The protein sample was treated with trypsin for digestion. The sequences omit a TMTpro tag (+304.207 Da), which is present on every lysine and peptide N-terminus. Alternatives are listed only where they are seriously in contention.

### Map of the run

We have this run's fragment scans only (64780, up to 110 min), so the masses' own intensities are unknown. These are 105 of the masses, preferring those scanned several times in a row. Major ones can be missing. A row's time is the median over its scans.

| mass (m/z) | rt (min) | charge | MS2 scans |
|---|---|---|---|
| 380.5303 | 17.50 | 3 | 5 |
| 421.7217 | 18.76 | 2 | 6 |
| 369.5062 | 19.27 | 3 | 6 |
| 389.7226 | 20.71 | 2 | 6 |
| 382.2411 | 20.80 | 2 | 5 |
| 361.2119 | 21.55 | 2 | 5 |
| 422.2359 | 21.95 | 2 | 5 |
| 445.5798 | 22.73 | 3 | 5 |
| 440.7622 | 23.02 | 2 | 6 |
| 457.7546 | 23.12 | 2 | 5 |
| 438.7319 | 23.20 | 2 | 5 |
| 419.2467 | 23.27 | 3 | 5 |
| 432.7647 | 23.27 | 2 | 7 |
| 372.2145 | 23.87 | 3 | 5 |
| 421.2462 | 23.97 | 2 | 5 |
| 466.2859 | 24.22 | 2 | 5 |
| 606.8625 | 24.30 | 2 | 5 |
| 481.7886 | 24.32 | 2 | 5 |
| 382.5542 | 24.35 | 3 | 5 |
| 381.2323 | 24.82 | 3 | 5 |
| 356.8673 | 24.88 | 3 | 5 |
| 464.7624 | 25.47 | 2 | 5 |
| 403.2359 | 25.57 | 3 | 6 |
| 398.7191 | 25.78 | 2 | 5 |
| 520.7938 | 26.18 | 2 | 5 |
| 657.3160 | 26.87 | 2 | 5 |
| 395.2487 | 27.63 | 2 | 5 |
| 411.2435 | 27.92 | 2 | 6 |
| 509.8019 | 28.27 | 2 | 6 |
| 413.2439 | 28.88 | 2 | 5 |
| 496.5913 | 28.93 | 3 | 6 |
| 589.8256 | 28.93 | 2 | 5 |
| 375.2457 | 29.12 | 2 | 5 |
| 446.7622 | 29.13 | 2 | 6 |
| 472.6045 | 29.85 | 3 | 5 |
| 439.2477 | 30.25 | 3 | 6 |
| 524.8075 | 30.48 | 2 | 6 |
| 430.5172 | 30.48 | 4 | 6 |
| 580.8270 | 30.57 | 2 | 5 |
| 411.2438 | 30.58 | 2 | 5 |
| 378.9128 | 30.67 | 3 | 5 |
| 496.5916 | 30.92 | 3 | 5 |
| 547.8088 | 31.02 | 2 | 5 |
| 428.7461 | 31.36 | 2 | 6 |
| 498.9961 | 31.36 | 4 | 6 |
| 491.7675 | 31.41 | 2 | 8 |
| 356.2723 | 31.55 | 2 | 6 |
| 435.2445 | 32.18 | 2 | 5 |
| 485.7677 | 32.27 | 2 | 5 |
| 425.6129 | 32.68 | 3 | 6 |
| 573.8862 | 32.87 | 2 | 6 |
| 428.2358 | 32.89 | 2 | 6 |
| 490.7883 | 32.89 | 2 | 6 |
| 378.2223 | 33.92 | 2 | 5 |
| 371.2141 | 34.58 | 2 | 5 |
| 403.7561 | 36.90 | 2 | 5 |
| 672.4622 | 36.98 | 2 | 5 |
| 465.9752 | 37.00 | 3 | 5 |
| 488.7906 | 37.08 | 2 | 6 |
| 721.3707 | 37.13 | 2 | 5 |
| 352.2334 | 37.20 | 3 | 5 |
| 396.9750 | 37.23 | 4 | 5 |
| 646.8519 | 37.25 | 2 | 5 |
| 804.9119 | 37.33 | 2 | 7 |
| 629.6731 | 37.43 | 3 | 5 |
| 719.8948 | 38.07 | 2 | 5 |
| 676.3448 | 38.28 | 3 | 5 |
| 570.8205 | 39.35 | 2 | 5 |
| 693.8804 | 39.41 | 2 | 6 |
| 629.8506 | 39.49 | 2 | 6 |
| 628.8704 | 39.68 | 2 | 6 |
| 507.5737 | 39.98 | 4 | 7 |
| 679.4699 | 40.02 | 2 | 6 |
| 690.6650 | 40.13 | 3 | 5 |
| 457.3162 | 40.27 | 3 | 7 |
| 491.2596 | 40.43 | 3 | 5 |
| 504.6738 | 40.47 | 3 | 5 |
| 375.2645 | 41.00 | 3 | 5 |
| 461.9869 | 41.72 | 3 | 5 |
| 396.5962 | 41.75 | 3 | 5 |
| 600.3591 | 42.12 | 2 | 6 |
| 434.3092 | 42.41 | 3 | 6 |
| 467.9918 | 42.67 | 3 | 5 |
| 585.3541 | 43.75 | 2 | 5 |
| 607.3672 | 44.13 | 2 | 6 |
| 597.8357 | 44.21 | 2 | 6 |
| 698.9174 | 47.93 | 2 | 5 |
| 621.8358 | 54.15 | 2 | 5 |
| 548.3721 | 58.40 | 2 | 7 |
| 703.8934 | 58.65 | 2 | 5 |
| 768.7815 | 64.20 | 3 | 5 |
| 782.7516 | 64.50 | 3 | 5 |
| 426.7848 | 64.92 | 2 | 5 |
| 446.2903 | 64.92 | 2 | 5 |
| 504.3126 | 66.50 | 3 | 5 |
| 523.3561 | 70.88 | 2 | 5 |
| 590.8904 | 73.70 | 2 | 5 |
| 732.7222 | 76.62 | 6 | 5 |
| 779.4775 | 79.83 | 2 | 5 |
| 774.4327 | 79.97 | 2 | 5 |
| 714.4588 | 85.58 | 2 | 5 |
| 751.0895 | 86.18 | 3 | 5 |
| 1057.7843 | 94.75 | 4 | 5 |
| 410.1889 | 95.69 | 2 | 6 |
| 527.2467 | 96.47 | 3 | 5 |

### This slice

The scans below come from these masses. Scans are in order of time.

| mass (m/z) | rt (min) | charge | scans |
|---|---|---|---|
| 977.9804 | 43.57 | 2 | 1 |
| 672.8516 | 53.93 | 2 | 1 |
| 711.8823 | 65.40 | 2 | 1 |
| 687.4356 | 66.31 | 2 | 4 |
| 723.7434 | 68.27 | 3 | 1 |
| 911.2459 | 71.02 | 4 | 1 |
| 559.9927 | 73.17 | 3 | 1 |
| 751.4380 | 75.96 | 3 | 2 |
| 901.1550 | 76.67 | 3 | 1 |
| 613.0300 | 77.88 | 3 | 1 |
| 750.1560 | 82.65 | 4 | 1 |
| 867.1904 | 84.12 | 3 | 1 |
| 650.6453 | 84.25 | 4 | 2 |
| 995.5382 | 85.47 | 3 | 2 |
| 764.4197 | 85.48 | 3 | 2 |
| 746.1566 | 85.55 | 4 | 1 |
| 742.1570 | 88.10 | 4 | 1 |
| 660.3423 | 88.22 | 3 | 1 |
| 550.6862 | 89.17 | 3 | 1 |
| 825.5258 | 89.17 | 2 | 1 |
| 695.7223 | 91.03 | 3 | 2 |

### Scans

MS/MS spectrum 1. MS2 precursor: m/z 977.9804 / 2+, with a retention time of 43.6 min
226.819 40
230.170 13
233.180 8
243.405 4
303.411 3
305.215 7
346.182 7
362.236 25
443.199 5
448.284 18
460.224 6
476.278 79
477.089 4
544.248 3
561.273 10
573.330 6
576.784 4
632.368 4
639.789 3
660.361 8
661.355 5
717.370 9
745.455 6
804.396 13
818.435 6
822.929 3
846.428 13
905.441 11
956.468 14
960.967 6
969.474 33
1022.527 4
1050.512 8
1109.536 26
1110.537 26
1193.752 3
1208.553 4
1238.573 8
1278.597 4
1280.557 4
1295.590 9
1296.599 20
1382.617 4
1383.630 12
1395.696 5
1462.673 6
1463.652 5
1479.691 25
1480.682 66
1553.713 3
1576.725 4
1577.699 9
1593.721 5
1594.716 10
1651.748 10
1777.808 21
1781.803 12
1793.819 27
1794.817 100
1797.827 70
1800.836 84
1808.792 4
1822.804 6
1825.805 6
First choice: GNPSGEGFTSGVTNNGR (99%)
Peaks accounted for:
* 346.182 = y3
* 460.224 = y4
* 561.273 = y5
* 717.370 = y7
* 804.396 = y8
* 905.441 = y9
* 1109.536 = y11
* 1295.590 = y13
* 1382.617 = y14
* 1479.691 = y15
* 1593.721 = y16
* 362.236 = b1
* 476.278 = b2
* 573.330 = b3
* 660.361 = b4
* 846.428 = b6
* 1050.512 = b8
* 443.199 = y4-17
* 544.248 = y5-17
* 639.789 = y13-17^2
* 1278.597 = b11-17
* 448.284 = a2
* 632.368 = a4
* 818.435 = a6
* 1022.527 = a8
* 969.474 = precursor-17^2
* 305.215 = cleaved tag
* 1110.537 = y11 13C

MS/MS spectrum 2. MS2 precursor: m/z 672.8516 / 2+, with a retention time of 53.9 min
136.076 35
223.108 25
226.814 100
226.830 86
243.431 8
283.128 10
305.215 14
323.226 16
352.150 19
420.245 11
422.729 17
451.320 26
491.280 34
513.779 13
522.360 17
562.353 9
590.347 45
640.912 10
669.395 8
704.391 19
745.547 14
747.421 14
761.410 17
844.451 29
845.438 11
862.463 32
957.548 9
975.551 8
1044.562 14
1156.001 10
First choice: DAVNGTISYT (99%)
Peaks accounted for:
* 283.128 = y2
* 420.245 = b1
* 491.280 = b2
* 590.347 = b3
* 704.391 = b4
* 761.410 = b5
* 862.463 = b6
* 975.551 = b7
* 352.150 = y3-18
* 844.451 = b6-18
* 845.438 = b6-17
* 957.548 = b7-18
* 1044.562 = b8-18
* 562.353 = a3
* 136.076 = imm(Y)
* 305.215 = cleaved tag

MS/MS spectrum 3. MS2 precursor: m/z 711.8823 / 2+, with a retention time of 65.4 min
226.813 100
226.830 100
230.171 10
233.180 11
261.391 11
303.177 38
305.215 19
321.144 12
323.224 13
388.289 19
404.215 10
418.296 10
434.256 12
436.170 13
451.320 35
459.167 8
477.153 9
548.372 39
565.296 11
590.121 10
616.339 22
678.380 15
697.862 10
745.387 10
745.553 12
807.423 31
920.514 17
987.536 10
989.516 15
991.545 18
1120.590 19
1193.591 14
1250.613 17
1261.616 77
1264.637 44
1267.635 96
First choice: EMLELAEQR (99%)
Peaks accounted for:
* 303.177 = y2
* 616.339 = y5
* 745.387 = y6
* 989.516 = y8
* 434.256 = b1
* 565.296 = b2
* 678.380 = b3
* 807.423 = b4
* 920.514 = b5
* 991.545 = b6
* 1120.590 = b7
* 305.215 = cleaved tag

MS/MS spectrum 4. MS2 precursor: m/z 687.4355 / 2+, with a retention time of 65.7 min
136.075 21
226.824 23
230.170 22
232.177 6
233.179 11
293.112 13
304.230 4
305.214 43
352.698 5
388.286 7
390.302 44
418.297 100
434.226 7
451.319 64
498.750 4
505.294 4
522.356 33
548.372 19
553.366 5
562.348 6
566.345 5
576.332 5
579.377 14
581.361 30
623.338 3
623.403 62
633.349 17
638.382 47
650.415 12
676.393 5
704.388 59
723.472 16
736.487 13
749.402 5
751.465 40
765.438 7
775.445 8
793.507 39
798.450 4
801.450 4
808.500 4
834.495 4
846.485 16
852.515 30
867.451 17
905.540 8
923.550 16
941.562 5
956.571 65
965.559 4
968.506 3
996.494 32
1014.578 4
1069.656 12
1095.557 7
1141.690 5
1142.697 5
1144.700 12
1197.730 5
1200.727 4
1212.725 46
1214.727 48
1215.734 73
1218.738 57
First choice: IYGITAK (99%)
Peaks accounted for:
* 451.319 = y1
* 522.356 = y2
* 623.403 = y3
* 736.487 = y4
* 793.507 = y5
* 956.571 = y6
* 418.297 = b1
* 581.361 = b2
* 638.382 = b3
* 751.465 = b4
* 852.515 = b5
* 923.550 = b6
* 834.495 = b5-18
* 905.540 = b6-18
* 390.302 = a1
* 553.366 = a2
* 723.472 = a4
* 136.075 = imm(Y)
* 305.214 = cleaved tag
Likely interfering peptide: EAAGAYEVLSDAQK (3+, m/z 687.38): b2 505.294, b3 576.332, y2 579.377, b4 633.349, y3 650.415, b5 704.388, y4 765.438, b6 867.451, y6 965.559, b7 996.494, b8 1095.557

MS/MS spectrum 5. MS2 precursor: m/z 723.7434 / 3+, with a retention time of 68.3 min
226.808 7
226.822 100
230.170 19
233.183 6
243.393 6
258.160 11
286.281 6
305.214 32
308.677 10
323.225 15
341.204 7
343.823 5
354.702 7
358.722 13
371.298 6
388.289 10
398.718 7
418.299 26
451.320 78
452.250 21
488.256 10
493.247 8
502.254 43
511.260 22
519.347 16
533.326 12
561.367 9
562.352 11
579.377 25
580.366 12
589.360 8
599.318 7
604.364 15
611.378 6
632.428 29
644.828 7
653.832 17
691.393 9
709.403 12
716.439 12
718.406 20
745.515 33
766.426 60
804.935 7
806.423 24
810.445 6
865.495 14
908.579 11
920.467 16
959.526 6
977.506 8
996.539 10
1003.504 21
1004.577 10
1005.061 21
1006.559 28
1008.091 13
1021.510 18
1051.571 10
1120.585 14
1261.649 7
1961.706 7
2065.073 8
First choice: LTLLYNTSENHQK (99%)
Peaks accounted for:
* 451.320 = y1
* 579.377 = y2
* 716.439 = y3
* 358.722 = y3^2
* 959.526 = y5
* 1261.649 = y8
* 418.299 = b1
* 519.347 = b2
* 632.428 = b3
* 745.515 = b4
* 908.579 = b5
* 561.367 = y2-18
* 562.352 = y2-17
* 305.214 = cleaved tag

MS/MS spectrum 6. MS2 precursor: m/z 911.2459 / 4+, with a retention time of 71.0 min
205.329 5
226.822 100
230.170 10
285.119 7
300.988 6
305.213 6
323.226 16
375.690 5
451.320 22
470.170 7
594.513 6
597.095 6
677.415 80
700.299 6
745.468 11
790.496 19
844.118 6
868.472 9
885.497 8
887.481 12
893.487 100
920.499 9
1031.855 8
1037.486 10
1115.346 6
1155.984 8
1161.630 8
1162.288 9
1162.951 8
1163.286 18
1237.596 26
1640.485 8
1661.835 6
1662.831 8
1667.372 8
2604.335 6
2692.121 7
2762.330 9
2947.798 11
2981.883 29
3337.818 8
First choice: unidentified

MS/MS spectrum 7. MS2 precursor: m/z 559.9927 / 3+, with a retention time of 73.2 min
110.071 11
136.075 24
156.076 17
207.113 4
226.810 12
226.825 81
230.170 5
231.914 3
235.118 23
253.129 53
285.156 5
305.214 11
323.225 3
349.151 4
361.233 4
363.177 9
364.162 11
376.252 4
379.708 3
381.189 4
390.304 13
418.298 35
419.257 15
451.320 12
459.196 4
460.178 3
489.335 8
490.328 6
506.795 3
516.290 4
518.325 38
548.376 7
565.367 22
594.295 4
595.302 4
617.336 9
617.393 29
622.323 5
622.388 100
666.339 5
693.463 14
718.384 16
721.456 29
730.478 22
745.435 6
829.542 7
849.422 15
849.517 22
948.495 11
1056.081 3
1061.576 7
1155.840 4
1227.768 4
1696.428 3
First choice: NVVLVMTTNAGVR (99%)
Peaks accounted for:
* 516.290 = y5
* 617.336 = y6
* 718.384 = y7
* 849.422 = y8
* 948.495 = y9
* 1061.576 = y10
* 419.257 = b1
* 518.325 = b2
* 617.393 = b3
* 730.478 = b4
* 829.542 = b5
* 490.328 = a2
* 305.214 = cleaved tag

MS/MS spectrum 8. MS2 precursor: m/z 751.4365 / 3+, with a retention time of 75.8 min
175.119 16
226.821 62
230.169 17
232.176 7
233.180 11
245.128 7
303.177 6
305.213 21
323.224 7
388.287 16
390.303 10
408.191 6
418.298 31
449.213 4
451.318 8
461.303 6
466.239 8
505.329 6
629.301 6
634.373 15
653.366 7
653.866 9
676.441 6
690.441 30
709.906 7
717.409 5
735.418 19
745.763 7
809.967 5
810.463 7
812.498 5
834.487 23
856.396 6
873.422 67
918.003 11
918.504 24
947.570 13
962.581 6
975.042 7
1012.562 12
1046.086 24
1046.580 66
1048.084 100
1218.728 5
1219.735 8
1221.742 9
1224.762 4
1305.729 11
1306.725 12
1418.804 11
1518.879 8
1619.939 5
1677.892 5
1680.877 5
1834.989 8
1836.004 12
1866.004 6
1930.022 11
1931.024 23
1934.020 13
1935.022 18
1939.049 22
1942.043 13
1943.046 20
First choice: LSETVIKPFYYQR (99%)
Peaks accounted for:
* 175.119 = y1
* 303.177 = y2
* 466.239 = y3
* 629.301 = y4
* 873.422 = y6
* 1305.729 = y7
* 653.366 = y7^2
* 1418.804 = y8
* 709.906 = y8^2
* 809.967 = y10^2
* 1834.989 = y12
* 918.003 = y12^2
* 418.298 = b1
* 505.329 = b2
* 634.373 = b3
* 735.418 = b4
* 834.487 = b5
* 947.570 = b6
* 690.441 = b7^2
* 812.498 = b9^2
* 449.213 = y3-17
* 856.396 = y6-17
* 717.409 = b4-18
* 390.303 = a1
* 745.763 = precursor-17^3
* 408.191 = int. PFY
* 305.213 = cleaved tag
* 653.866 = y7^2 13C
* 810.463 = y10^2 13C
* 918.504 = y12^2 13C
* 1306.725 = y7 13C
* 1836.004 = y12 13C

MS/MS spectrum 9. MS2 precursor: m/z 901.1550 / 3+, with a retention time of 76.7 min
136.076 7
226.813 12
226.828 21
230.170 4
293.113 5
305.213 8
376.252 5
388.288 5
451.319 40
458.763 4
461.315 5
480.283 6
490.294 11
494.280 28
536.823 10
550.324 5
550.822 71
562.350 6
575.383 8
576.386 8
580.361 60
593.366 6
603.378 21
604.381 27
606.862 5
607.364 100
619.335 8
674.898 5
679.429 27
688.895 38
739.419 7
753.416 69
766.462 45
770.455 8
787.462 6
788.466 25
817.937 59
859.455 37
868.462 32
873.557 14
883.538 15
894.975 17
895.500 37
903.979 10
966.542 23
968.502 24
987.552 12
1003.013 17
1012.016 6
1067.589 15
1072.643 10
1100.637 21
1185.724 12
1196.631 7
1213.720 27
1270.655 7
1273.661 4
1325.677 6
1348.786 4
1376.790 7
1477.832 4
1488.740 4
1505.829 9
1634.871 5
First choice: RPASEAALLYEETAESVEK (99%)
Peaks accounted for:
* 451.319 = y1
* 580.361 = y2
* 679.429 = y3
* 766.462 = y4
* 895.500 = y5
* 966.542 = y6
* 1067.589 = y7
* 1196.631 = y8
* 1325.677 = y9
* 1488.740 = y10
* 461.315 = b1
* 458.763 = b6^2
* 987.552 = b7
* 494.280 = b7^2
* 1100.637 = b8
* 550.822 = b8^2
* 1213.720 = b9
* 607.364 = b9^2
* 1376.790 = b10
* 688.895 = b10^2
* 1505.829 = b11
* 753.416 = b11^2
* 1634.871 = b12
* 817.937 = b12^2
* 868.462 = b13^2
* 903.979 = b14^2
* 968.502 = b15^2
* 1012.016 = b16^2
* 562.350 = y2-18
* 859.455 = b13-18^2
* 894.975 = b14-18^2
* 1003.013 = b16-18^2
* 1072.643 = a8
* 1185.724 = a9
* 1348.786 = a10
* 1477.832 = a11
* 293.113 = int. YE
* 136.076 = imm(Y)
* 305.213 = cleaved tag

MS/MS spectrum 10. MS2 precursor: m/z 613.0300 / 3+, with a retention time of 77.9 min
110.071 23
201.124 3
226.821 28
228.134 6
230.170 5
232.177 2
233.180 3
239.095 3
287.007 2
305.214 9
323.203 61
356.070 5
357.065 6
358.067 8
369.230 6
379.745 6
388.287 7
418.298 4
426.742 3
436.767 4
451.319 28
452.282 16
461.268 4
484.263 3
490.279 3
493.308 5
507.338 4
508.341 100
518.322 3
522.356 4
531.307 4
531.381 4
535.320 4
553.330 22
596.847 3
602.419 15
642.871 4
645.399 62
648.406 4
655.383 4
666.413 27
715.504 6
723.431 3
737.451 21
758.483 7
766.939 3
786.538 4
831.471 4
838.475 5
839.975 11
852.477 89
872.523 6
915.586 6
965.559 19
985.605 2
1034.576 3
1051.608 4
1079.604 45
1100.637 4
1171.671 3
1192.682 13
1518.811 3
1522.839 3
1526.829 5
First choice: FTLADLNIHGK (99%)
Peaks accounted for:
* 451.319 = y1
* 508.341 = y2
* 645.399 = y3
* 323.203 = y3^2
* 758.483 = y4
* 379.745 = y4^2
* 872.523 = y5
* 436.767 = y5^2
* 985.605 = y6
* 493.308 = y6^2
* 1100.637 = y7
* 1171.671 = y8
* 452.282 = b1
* 553.330 = b2
* 666.413 = b3
* 737.451 = b4
* 852.477 = b5
* 965.559 = b6
* 1079.604 = b7
* 1192.682 = b8
* 535.320 = b2-18
* 648.406 = b3-18
* 1051.608 = a7
* 228.134 = int. LN
* 110.071 = imm(H)
* 305.214 = cleaved tag
Likely interfering peptide: LLALAEPTSNAK (3+, m/z 612.71): y2 522.356, b2 531.381, b3 602.419, b4 715.504, y4 723.431, b5 786.538, b6 915.586

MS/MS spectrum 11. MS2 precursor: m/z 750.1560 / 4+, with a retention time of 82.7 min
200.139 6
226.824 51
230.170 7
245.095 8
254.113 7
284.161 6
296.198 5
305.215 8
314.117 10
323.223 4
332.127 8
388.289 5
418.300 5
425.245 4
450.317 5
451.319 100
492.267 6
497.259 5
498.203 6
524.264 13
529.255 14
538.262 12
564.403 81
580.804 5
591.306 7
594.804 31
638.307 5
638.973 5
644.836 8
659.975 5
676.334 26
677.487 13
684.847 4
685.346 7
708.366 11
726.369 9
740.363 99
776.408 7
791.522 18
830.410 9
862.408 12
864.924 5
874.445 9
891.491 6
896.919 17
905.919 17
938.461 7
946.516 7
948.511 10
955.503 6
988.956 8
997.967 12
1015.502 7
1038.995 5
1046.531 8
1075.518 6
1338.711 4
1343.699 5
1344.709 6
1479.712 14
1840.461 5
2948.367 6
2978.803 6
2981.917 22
First choice: GNDM[Oxidation]ISHLYQPM[Oxidation]SPSVLNLIK (99%)
Peaks accounted for:
* 451.319 = y1
* 564.403 = y2
* 677.487 = y3
* 791.522 = y4
* 591.306 = b3
* 938.461 = b6
* 1075.518 = b7
* 538.262 = b7^2
* 594.804 = b8^2
* 676.334 = b9^2
* 1479.712 = b10
* 740.363 = b10^2
* 862.408 = b12^2
* 905.919 = b13^2
* 997.967 = b15^2
* 529.255 = b7-18^2
* 896.919 = b13-18^2
* 988.956 = b15-18^2
* 1038.995 = b16-17^2
* 245.095 = int. PM[Oxidation]
* 284.161 = int. PSV
* 314.117 = int. PM[Oxidation]S-18
* 332.127 = int. PM[Oxidation]S
* 305.215 = cleaved tag

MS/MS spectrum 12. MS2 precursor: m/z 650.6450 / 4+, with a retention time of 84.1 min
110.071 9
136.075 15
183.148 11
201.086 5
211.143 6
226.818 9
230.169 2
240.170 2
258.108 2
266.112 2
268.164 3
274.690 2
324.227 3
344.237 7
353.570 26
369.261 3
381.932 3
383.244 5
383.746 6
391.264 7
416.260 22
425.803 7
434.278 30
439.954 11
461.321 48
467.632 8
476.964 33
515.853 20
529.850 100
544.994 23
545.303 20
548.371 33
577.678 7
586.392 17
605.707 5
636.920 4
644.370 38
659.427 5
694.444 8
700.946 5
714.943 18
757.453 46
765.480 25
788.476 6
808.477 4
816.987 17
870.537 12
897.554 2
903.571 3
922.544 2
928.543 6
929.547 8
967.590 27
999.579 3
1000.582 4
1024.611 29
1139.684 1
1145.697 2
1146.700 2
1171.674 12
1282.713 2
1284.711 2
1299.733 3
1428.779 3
First choice: KLAHIEQFGPILVEGLAR (99%)
Peaks accounted for:
* 416.260 = y4
* 545.303 = y5
* 644.370 = y6
* 757.453 = y7
* 870.537 = y8
* 967.590 = y9
* 1024.611 = y10
* 1171.674 = y11
* 1299.733 = y12
* 1428.779 = y13
* 369.261 = b1^2
* 425.803 = b2^2
* 461.321 = b3^2
* 529.850 = b4^2
* 353.570 = b4^3
* 586.392 = b5^2
* 391.264 = b5^3
* 434.278 = b6^3
* 714.943 = b7^2
* 476.964 = b7^3
* 788.476 = b8^2
* 816.987 = b9^2
* 544.994 = b9^3
* 1282.713 = y12-17
* 808.477 = b9-17^2
* 183.148 = int. PI-28
* 211.143 = int. PI
* 258.108 = int. EQ
* 268.164 = int. GPI
* 324.227 = int. PIL
* 110.071 = imm(H)
Likely interfering peptide: LLYAYAEATVPK (3+, m/z 649.72): y2 548.371, b3 694.444, b4 765.480, b5 928.543, b6 999.579

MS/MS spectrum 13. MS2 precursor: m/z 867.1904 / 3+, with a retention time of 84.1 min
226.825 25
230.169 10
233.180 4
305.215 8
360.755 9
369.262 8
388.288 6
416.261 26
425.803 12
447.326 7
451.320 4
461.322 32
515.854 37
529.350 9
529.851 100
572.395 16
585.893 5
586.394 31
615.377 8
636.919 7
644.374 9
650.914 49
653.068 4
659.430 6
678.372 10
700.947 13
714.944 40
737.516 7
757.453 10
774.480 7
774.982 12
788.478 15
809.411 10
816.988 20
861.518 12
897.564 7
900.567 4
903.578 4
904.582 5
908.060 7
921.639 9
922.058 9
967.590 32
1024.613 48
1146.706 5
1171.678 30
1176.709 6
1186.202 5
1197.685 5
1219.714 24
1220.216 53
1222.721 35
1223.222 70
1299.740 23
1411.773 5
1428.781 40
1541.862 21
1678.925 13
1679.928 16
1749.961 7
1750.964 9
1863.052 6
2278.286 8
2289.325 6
The same neutral mass as scan 12, in a different charge state and at about the same time. Shared peaks include that scan's y4, y6, y7, y9, y10, y11, y12 and y13.
First choice: KLAHIEQFGPILVEGLAR (99%)
Peaks accounted for:
* 416.261 = y4
* 644.374 = y6
* 757.453 = y7
* 967.590 = y9
* 1024.613 = y10
* 1171.678 = y11
* 1299.740 = y12
* 1428.781 = y13
* 1541.862 = y14
* 1678.925 = y15
* 1749.961 = y16
* 1863.052 = y17
* 737.516 = b1
* 369.262 = b1^2
* 425.803 = b2^2
* 921.639 = b3
* 461.322 = b3^2
* 529.851 = b4^2
* 586.394 = b5^2
* 650.914 = b6^2
* 714.944 = b7^2
* 788.478 = b8^2
* 816.988 = b9^2
* 922.058 = b11^2
* 861.518 = precursor-17^3
* 305.215 = cleaved tag
* 1679.928 = y15 13C
* 1750.964 = y16 13C

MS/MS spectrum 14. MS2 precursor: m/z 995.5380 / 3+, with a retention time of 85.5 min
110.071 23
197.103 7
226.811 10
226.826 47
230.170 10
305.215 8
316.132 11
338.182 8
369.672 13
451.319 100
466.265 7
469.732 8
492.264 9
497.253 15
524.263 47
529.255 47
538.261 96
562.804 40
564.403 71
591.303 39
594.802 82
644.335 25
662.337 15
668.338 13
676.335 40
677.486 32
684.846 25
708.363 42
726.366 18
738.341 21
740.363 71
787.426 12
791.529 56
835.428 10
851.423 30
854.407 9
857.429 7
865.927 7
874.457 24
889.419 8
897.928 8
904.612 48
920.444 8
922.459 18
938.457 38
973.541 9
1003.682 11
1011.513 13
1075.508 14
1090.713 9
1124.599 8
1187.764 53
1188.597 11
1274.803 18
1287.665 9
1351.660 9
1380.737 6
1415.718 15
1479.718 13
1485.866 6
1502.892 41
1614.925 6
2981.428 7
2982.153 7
First choice: GNDM[Oxidation]ISHLYQPMSPSVLNLIK selected as M+3 (90%)
Peaks accounted for:
* 451.319 = y1
* 564.403 = y2
* 677.486 = y3
* 791.529 = y4
* 904.612 = y5
* 1003.682 = y6
* 1090.713 = y7
* 1187.764 = y8
* 1274.803 = y9
* 1502.892 = y11
* 591.303 = b3
* 738.341 = b4
* 851.423 = b5
* 938.457 = b6
* 1075.508 = b7
* 538.261 = b7^2
* 1188.597 = b8
* 594.802 = b8^2
* 1351.660 = b9
* 676.335 = b9^2
* 1479.718 = b10
* 740.363 = b10^2
* 854.407 = b12^2
* 897.928 = b13^2
* 1485.866 = y11-17
* 787.426 = b5-64
* 874.457 = b6-64
* 920.444 = b6-18
* 1011.513 = b7-64
* 529.255 = b7-18^2
* 1124.599 = b8-64
* 1287.665 = b9-64
* 1415.718 = b10-64
* 889.419 = b13-17^2
* 316.132 = int. PMS
* 338.182 = int. ISH
* 110.071 = imm(H)
* 305.215 = cleaved tag

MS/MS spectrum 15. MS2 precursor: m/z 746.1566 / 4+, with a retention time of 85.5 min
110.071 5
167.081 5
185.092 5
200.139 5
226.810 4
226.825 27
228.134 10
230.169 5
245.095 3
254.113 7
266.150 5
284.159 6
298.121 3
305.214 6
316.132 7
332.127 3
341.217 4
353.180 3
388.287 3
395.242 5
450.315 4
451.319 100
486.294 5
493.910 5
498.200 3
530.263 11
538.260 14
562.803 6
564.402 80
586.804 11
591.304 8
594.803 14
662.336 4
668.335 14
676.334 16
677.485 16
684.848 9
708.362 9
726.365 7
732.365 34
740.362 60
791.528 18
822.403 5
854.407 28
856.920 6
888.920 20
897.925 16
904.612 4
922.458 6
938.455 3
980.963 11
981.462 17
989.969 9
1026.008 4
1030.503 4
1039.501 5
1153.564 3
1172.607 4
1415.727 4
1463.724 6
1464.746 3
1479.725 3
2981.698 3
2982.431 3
Relative to scan 11, this peptide measures about 16.00 Da lighter. Recurring here: that scan's b3, y1, y2, y3 and y4. Moved by the same mass, divided by the ion's charge: scan 11's b6 to 922.458, b7^2 to 530.263, b8^2 to 586.804, b9^2 to 668.335, b10 to 1463.724.
First choice: GNDMISHLYQPM[Oxidation]SPSVLNLIK (90%); GNDM[Oxidation]ISHLYQPMSPSVLNLIK (10%)
Localization is not certain.
Peaks accounted for (top candidate):
* 451.319 = y1
* 564.402 = y2
* 677.485 = y3
* 791.528 = y4
* 904.612 = y5
* 591.304 = b3
* 922.458 = b6
* 530.263 = b7^2
* 1172.607 = b8
* 586.804 = b8^2
* 668.335 = b9^2
* 1463.724 = b10
* 732.365 = b10^2
* 854.407 = b12^2
* 897.925 = b13^2
* 989.969 = b15^2
* 1039.501 = b16^2
* 888.920 = b13-18^2
* 980.963 = b15-18^2
* 981.462 = b15-17^2
* 1030.503 = b16-18^2
* 167.081 = int. SP-18
* 185.092 = int. SP
* 200.139 = int. LN-28
* 228.134 = int. LN
* 245.095 = int. PM[Oxidation]
* 266.150 = int. PSV-18
* 284.159 = int. PSV
* 332.127 = int. PM[Oxidation]S
* 341.217 = int. LNL
* 110.071 = imm(H)
* 305.214 = cleaved tag

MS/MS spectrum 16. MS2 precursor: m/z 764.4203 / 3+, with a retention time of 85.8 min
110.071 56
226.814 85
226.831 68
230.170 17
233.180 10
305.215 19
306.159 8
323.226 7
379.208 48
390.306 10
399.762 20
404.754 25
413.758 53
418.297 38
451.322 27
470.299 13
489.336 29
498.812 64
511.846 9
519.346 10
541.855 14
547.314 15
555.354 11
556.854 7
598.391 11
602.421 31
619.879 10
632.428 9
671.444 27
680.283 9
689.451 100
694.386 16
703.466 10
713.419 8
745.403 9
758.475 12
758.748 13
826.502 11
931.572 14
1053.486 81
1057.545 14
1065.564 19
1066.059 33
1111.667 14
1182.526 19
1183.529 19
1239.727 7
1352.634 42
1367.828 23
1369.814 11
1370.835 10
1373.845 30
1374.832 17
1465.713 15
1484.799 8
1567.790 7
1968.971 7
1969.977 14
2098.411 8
First choice: IALSHLGLEPYLNMEMR (90%)
Peaks accounted for:
* 306.159 = y2
* 680.283 = y5
* 1053.486 = y8
* 1182.526 = y9
* 1352.634 = y11
* 1465.713 = y12
* 418.297 = b1
* 489.336 = b2
* 602.421 = b3
* 689.451 = b4
* 826.502 = b5
* 413.758 = b5^2
* 470.299 = b6^2
* 498.812 = b7^2
* 555.354 = b8^2
* 619.879 = b9^2
* 671.444 = b4-18
* 404.754 = b5-18^2
* 390.306 = a1
* 110.071 = imm(H)
* 305.215 = cleaved tag
* 1183.529 = y9 13C

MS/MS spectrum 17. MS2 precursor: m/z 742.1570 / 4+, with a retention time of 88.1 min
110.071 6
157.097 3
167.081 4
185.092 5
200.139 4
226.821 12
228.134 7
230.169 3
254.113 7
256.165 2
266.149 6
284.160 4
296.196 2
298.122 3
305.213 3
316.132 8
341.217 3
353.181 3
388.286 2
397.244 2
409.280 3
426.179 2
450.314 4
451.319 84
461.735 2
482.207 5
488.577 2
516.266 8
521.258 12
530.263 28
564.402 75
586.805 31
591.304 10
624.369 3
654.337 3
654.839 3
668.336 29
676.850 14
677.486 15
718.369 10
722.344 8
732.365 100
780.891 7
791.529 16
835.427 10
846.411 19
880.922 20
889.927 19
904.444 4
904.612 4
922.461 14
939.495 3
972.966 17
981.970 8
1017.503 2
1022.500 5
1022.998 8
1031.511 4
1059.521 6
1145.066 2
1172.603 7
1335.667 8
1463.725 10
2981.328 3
Compared with scan 15, the neutral mass is about 16.00 Da lighter. The peaks in common include that scan's b9^2, b10, b10^2, y1, y2, y3, y4 and y5. Shifted by that mass, divided by the ion's charge: scan 15's b12^2 to 846.411, b13^2 to 889.927, b15^2 to 981.970, b16^2 to 1031.511.
First choice: GNDMISHLYQPMSPSVLNLIK (99%)
Peaks accounted for:
* 451.319 = y1
* 564.402 = y2
* 677.486 = y3
* 791.529 = y4
* 904.612 = y5
* 591.304 = b3
* 722.344 = b4
* 835.427 = b5
* 922.461 = b6
* 1059.521 = b7
* 530.263 = b7^2
* 1172.603 = b8
* 586.805 = b8^2
* 1335.667 = b9
* 668.336 = b9^2
* 1463.725 = b10
* 732.365 = b10^2
* 780.891 = b11^2
* 846.411 = b12^2
* 889.927 = b13^2
* 981.970 = b15^2
* 1031.511 = b16^2
* 1145.066 = b18^2
* 904.444 = b6-18
* 521.258 = b7-18^2
* 880.922 = b13-18^2
* 972.966 = b15-18^2
* 1022.500 = b16-18^2
* 1022.998 = b16-17^2
* 157.097 = int. SP-28
* 167.081 = int. SP-18
* 185.092 = int. SP
* 200.139 = int. LN-28
* 228.134 = int. LN
* 266.149 = int. PSV-18
* 284.160 = int. PSV
* 298.122 = int. PMS-18
* 316.132 = int. PMS
* 341.217 = int. LNL
* 397.244 = int. PSVL
* 624.369 = int. PSVLNL
* 110.071 = imm(H)
* 305.213 = cleaved tag

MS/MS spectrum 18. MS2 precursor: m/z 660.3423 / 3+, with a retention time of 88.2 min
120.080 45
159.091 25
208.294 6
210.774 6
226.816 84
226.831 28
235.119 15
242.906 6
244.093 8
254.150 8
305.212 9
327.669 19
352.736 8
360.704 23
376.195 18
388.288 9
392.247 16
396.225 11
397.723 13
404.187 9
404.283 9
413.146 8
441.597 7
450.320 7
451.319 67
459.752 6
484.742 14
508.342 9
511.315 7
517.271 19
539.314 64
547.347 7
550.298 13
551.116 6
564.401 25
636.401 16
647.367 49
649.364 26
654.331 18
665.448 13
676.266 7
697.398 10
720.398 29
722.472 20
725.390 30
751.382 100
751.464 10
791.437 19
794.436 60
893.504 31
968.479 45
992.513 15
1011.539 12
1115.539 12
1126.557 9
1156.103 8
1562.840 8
First choice: SFWQDFLPHLNDR (99%)
Peaks accounted for:
* 404.187 = y3
* 517.271 = y4
* 654.331 = y5
* 327.669 = y5^2
* 751.382 = y6
* 376.195 = y6^2
* 1011.539 = y8
* 1126.557 = y9
* 392.247 = b1
* 539.314 = b2
* 725.390 = b3
* 968.479 = b5
* 1115.539 = b6
* 511.315 = a2
* 697.398 = a3
* 120.080 = imm(F)
* 159.091 = imm(W)
* 305.212 = cleaved tag

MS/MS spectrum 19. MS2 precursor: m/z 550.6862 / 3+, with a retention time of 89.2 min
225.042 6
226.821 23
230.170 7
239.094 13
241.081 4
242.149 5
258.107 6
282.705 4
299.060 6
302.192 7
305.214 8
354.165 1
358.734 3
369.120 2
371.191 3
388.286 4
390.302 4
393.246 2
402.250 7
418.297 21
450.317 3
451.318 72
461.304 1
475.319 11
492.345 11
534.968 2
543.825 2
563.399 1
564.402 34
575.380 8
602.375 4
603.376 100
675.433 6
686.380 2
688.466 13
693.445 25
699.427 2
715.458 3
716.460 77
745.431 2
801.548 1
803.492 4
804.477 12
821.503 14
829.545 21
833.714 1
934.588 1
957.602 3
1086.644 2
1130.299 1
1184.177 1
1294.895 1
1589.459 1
First choice: IGQLLQELK (99%)
Peaks accounted for:
* 451.318 = y1
* 564.402 = y2
* 282.705 = y2^2
* 693.445 = y3
* 821.503 = y4
* 934.588 = y5
* 418.297 = b1
* 475.319 = b2
* 603.376 = b3
* 716.460 = b4
* 829.545 = b5
* 957.602 = b6
* 1086.644 = b7
* 675.433 = y3-18
* 803.492 = y4-18
* 804.477 = y4-17
* 402.250 = y4-18^2
* 699.427 = b4-17
* 390.302 = a1
* 575.380 = a3
* 688.466 = a4
* 801.548 = a5
* 242.149 = int. QL
* 258.107 = int. QE
* 371.191 = int. LQE
* 305.214 = cleaved tag

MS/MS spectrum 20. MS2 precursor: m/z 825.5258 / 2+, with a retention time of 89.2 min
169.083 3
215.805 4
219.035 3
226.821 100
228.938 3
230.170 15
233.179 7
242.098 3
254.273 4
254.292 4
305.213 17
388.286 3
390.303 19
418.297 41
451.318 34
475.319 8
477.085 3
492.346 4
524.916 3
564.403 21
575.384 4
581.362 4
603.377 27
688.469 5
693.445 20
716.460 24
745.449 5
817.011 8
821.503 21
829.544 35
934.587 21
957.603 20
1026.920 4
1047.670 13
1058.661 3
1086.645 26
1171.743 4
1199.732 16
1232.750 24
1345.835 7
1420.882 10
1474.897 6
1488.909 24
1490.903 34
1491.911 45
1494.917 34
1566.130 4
The same neutral mass as scan 19, at another charge and at about the same time. Recurring here: scan 19's b5, b6, b7, y1, y2, y3, y4 and y5.
First choice: IGQLLQELK (99%)
Peaks accounted for:
* 451.318 = y1
* 564.403 = y2
* 693.445 = y3
* 821.503 = y4
* 934.587 = y5
* 1047.670 = y6
* 1232.750 = y8
* 418.297 = b1
* 475.319 = b2
* 603.377 = b3
* 716.460 = b4
* 829.544 = b5
* 957.603 = b6
* 1086.645 = b7
* 1199.732 = b8
* 390.303 = a1
* 575.384 = a3
* 688.469 = a4
* 817.011 = precursor-17^2
* 305.213 = cleaved tag

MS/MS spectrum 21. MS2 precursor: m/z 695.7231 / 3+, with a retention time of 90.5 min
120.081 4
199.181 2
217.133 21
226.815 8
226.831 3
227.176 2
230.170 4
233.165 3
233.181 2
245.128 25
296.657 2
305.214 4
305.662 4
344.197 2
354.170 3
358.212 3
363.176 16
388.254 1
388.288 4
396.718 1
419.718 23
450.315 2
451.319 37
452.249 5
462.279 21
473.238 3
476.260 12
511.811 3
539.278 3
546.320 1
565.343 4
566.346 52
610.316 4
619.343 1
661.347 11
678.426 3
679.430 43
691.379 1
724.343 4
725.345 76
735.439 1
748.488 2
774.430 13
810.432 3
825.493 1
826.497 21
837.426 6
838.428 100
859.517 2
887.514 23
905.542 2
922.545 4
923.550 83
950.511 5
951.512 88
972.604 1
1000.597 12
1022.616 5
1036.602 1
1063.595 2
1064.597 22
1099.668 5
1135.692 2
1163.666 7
First choice: M[Oxidation]GTIDLRVDYLRPGR selected as M+3 (35%)
Peaks accounted for:
* 452.249 = b1
* 610.316 = b3
* 838.428 = b5
* 951.512 = b6
* 546.320 = b3-64
* 774.430 = b5-64
* 887.514 = b6-64
* 810.432 = a5
* 305.214 = cleaved tag

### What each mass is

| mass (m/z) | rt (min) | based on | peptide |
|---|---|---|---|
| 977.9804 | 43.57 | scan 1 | GNPSGEGFTSGVTNNGR |
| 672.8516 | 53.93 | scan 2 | DAVNGTISYT |
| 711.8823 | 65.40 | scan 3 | EMLELAEQR |
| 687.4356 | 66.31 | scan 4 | IYGITAK |
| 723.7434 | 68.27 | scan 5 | LTLLYNTSENHQK |
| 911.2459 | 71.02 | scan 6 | unknown |
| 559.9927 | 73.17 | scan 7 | NVVLVMTTNAGVR |
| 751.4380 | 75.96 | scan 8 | LSETVIKPFYYQR |
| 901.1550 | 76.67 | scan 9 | RPASEAALLYEETAESVEK |
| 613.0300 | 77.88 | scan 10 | FTLADLNIHGK |
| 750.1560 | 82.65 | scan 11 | GNDM[Oxidation]ISHLYQPM[Oxidation]SPSVLNLIK |
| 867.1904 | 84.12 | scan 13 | KLAHIEQFGPILVEGLAR |
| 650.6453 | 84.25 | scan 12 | KLAHIEQFGPILVEGLAR |
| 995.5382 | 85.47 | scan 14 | GNDM[Oxidation]ISHLYQPMSPSVLNLIK selected as M+3 |
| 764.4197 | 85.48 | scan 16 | IALSHLGLEPYLNMEMR |
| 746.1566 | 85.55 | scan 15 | GNDMISHLYQPM[Oxidation]SPSVLNLIK (site uncertain) |
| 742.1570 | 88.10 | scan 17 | GNDMISHLYQPMSPSVLNLIK |
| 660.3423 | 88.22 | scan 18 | SFWQDFLPHLNDR |
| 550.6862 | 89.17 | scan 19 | IGQLLQELK |
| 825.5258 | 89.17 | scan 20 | IGQLLQELK |
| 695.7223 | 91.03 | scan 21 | M[Oxidation]GTIDLRVDYLRPGR selected as M+3 (only a guess) |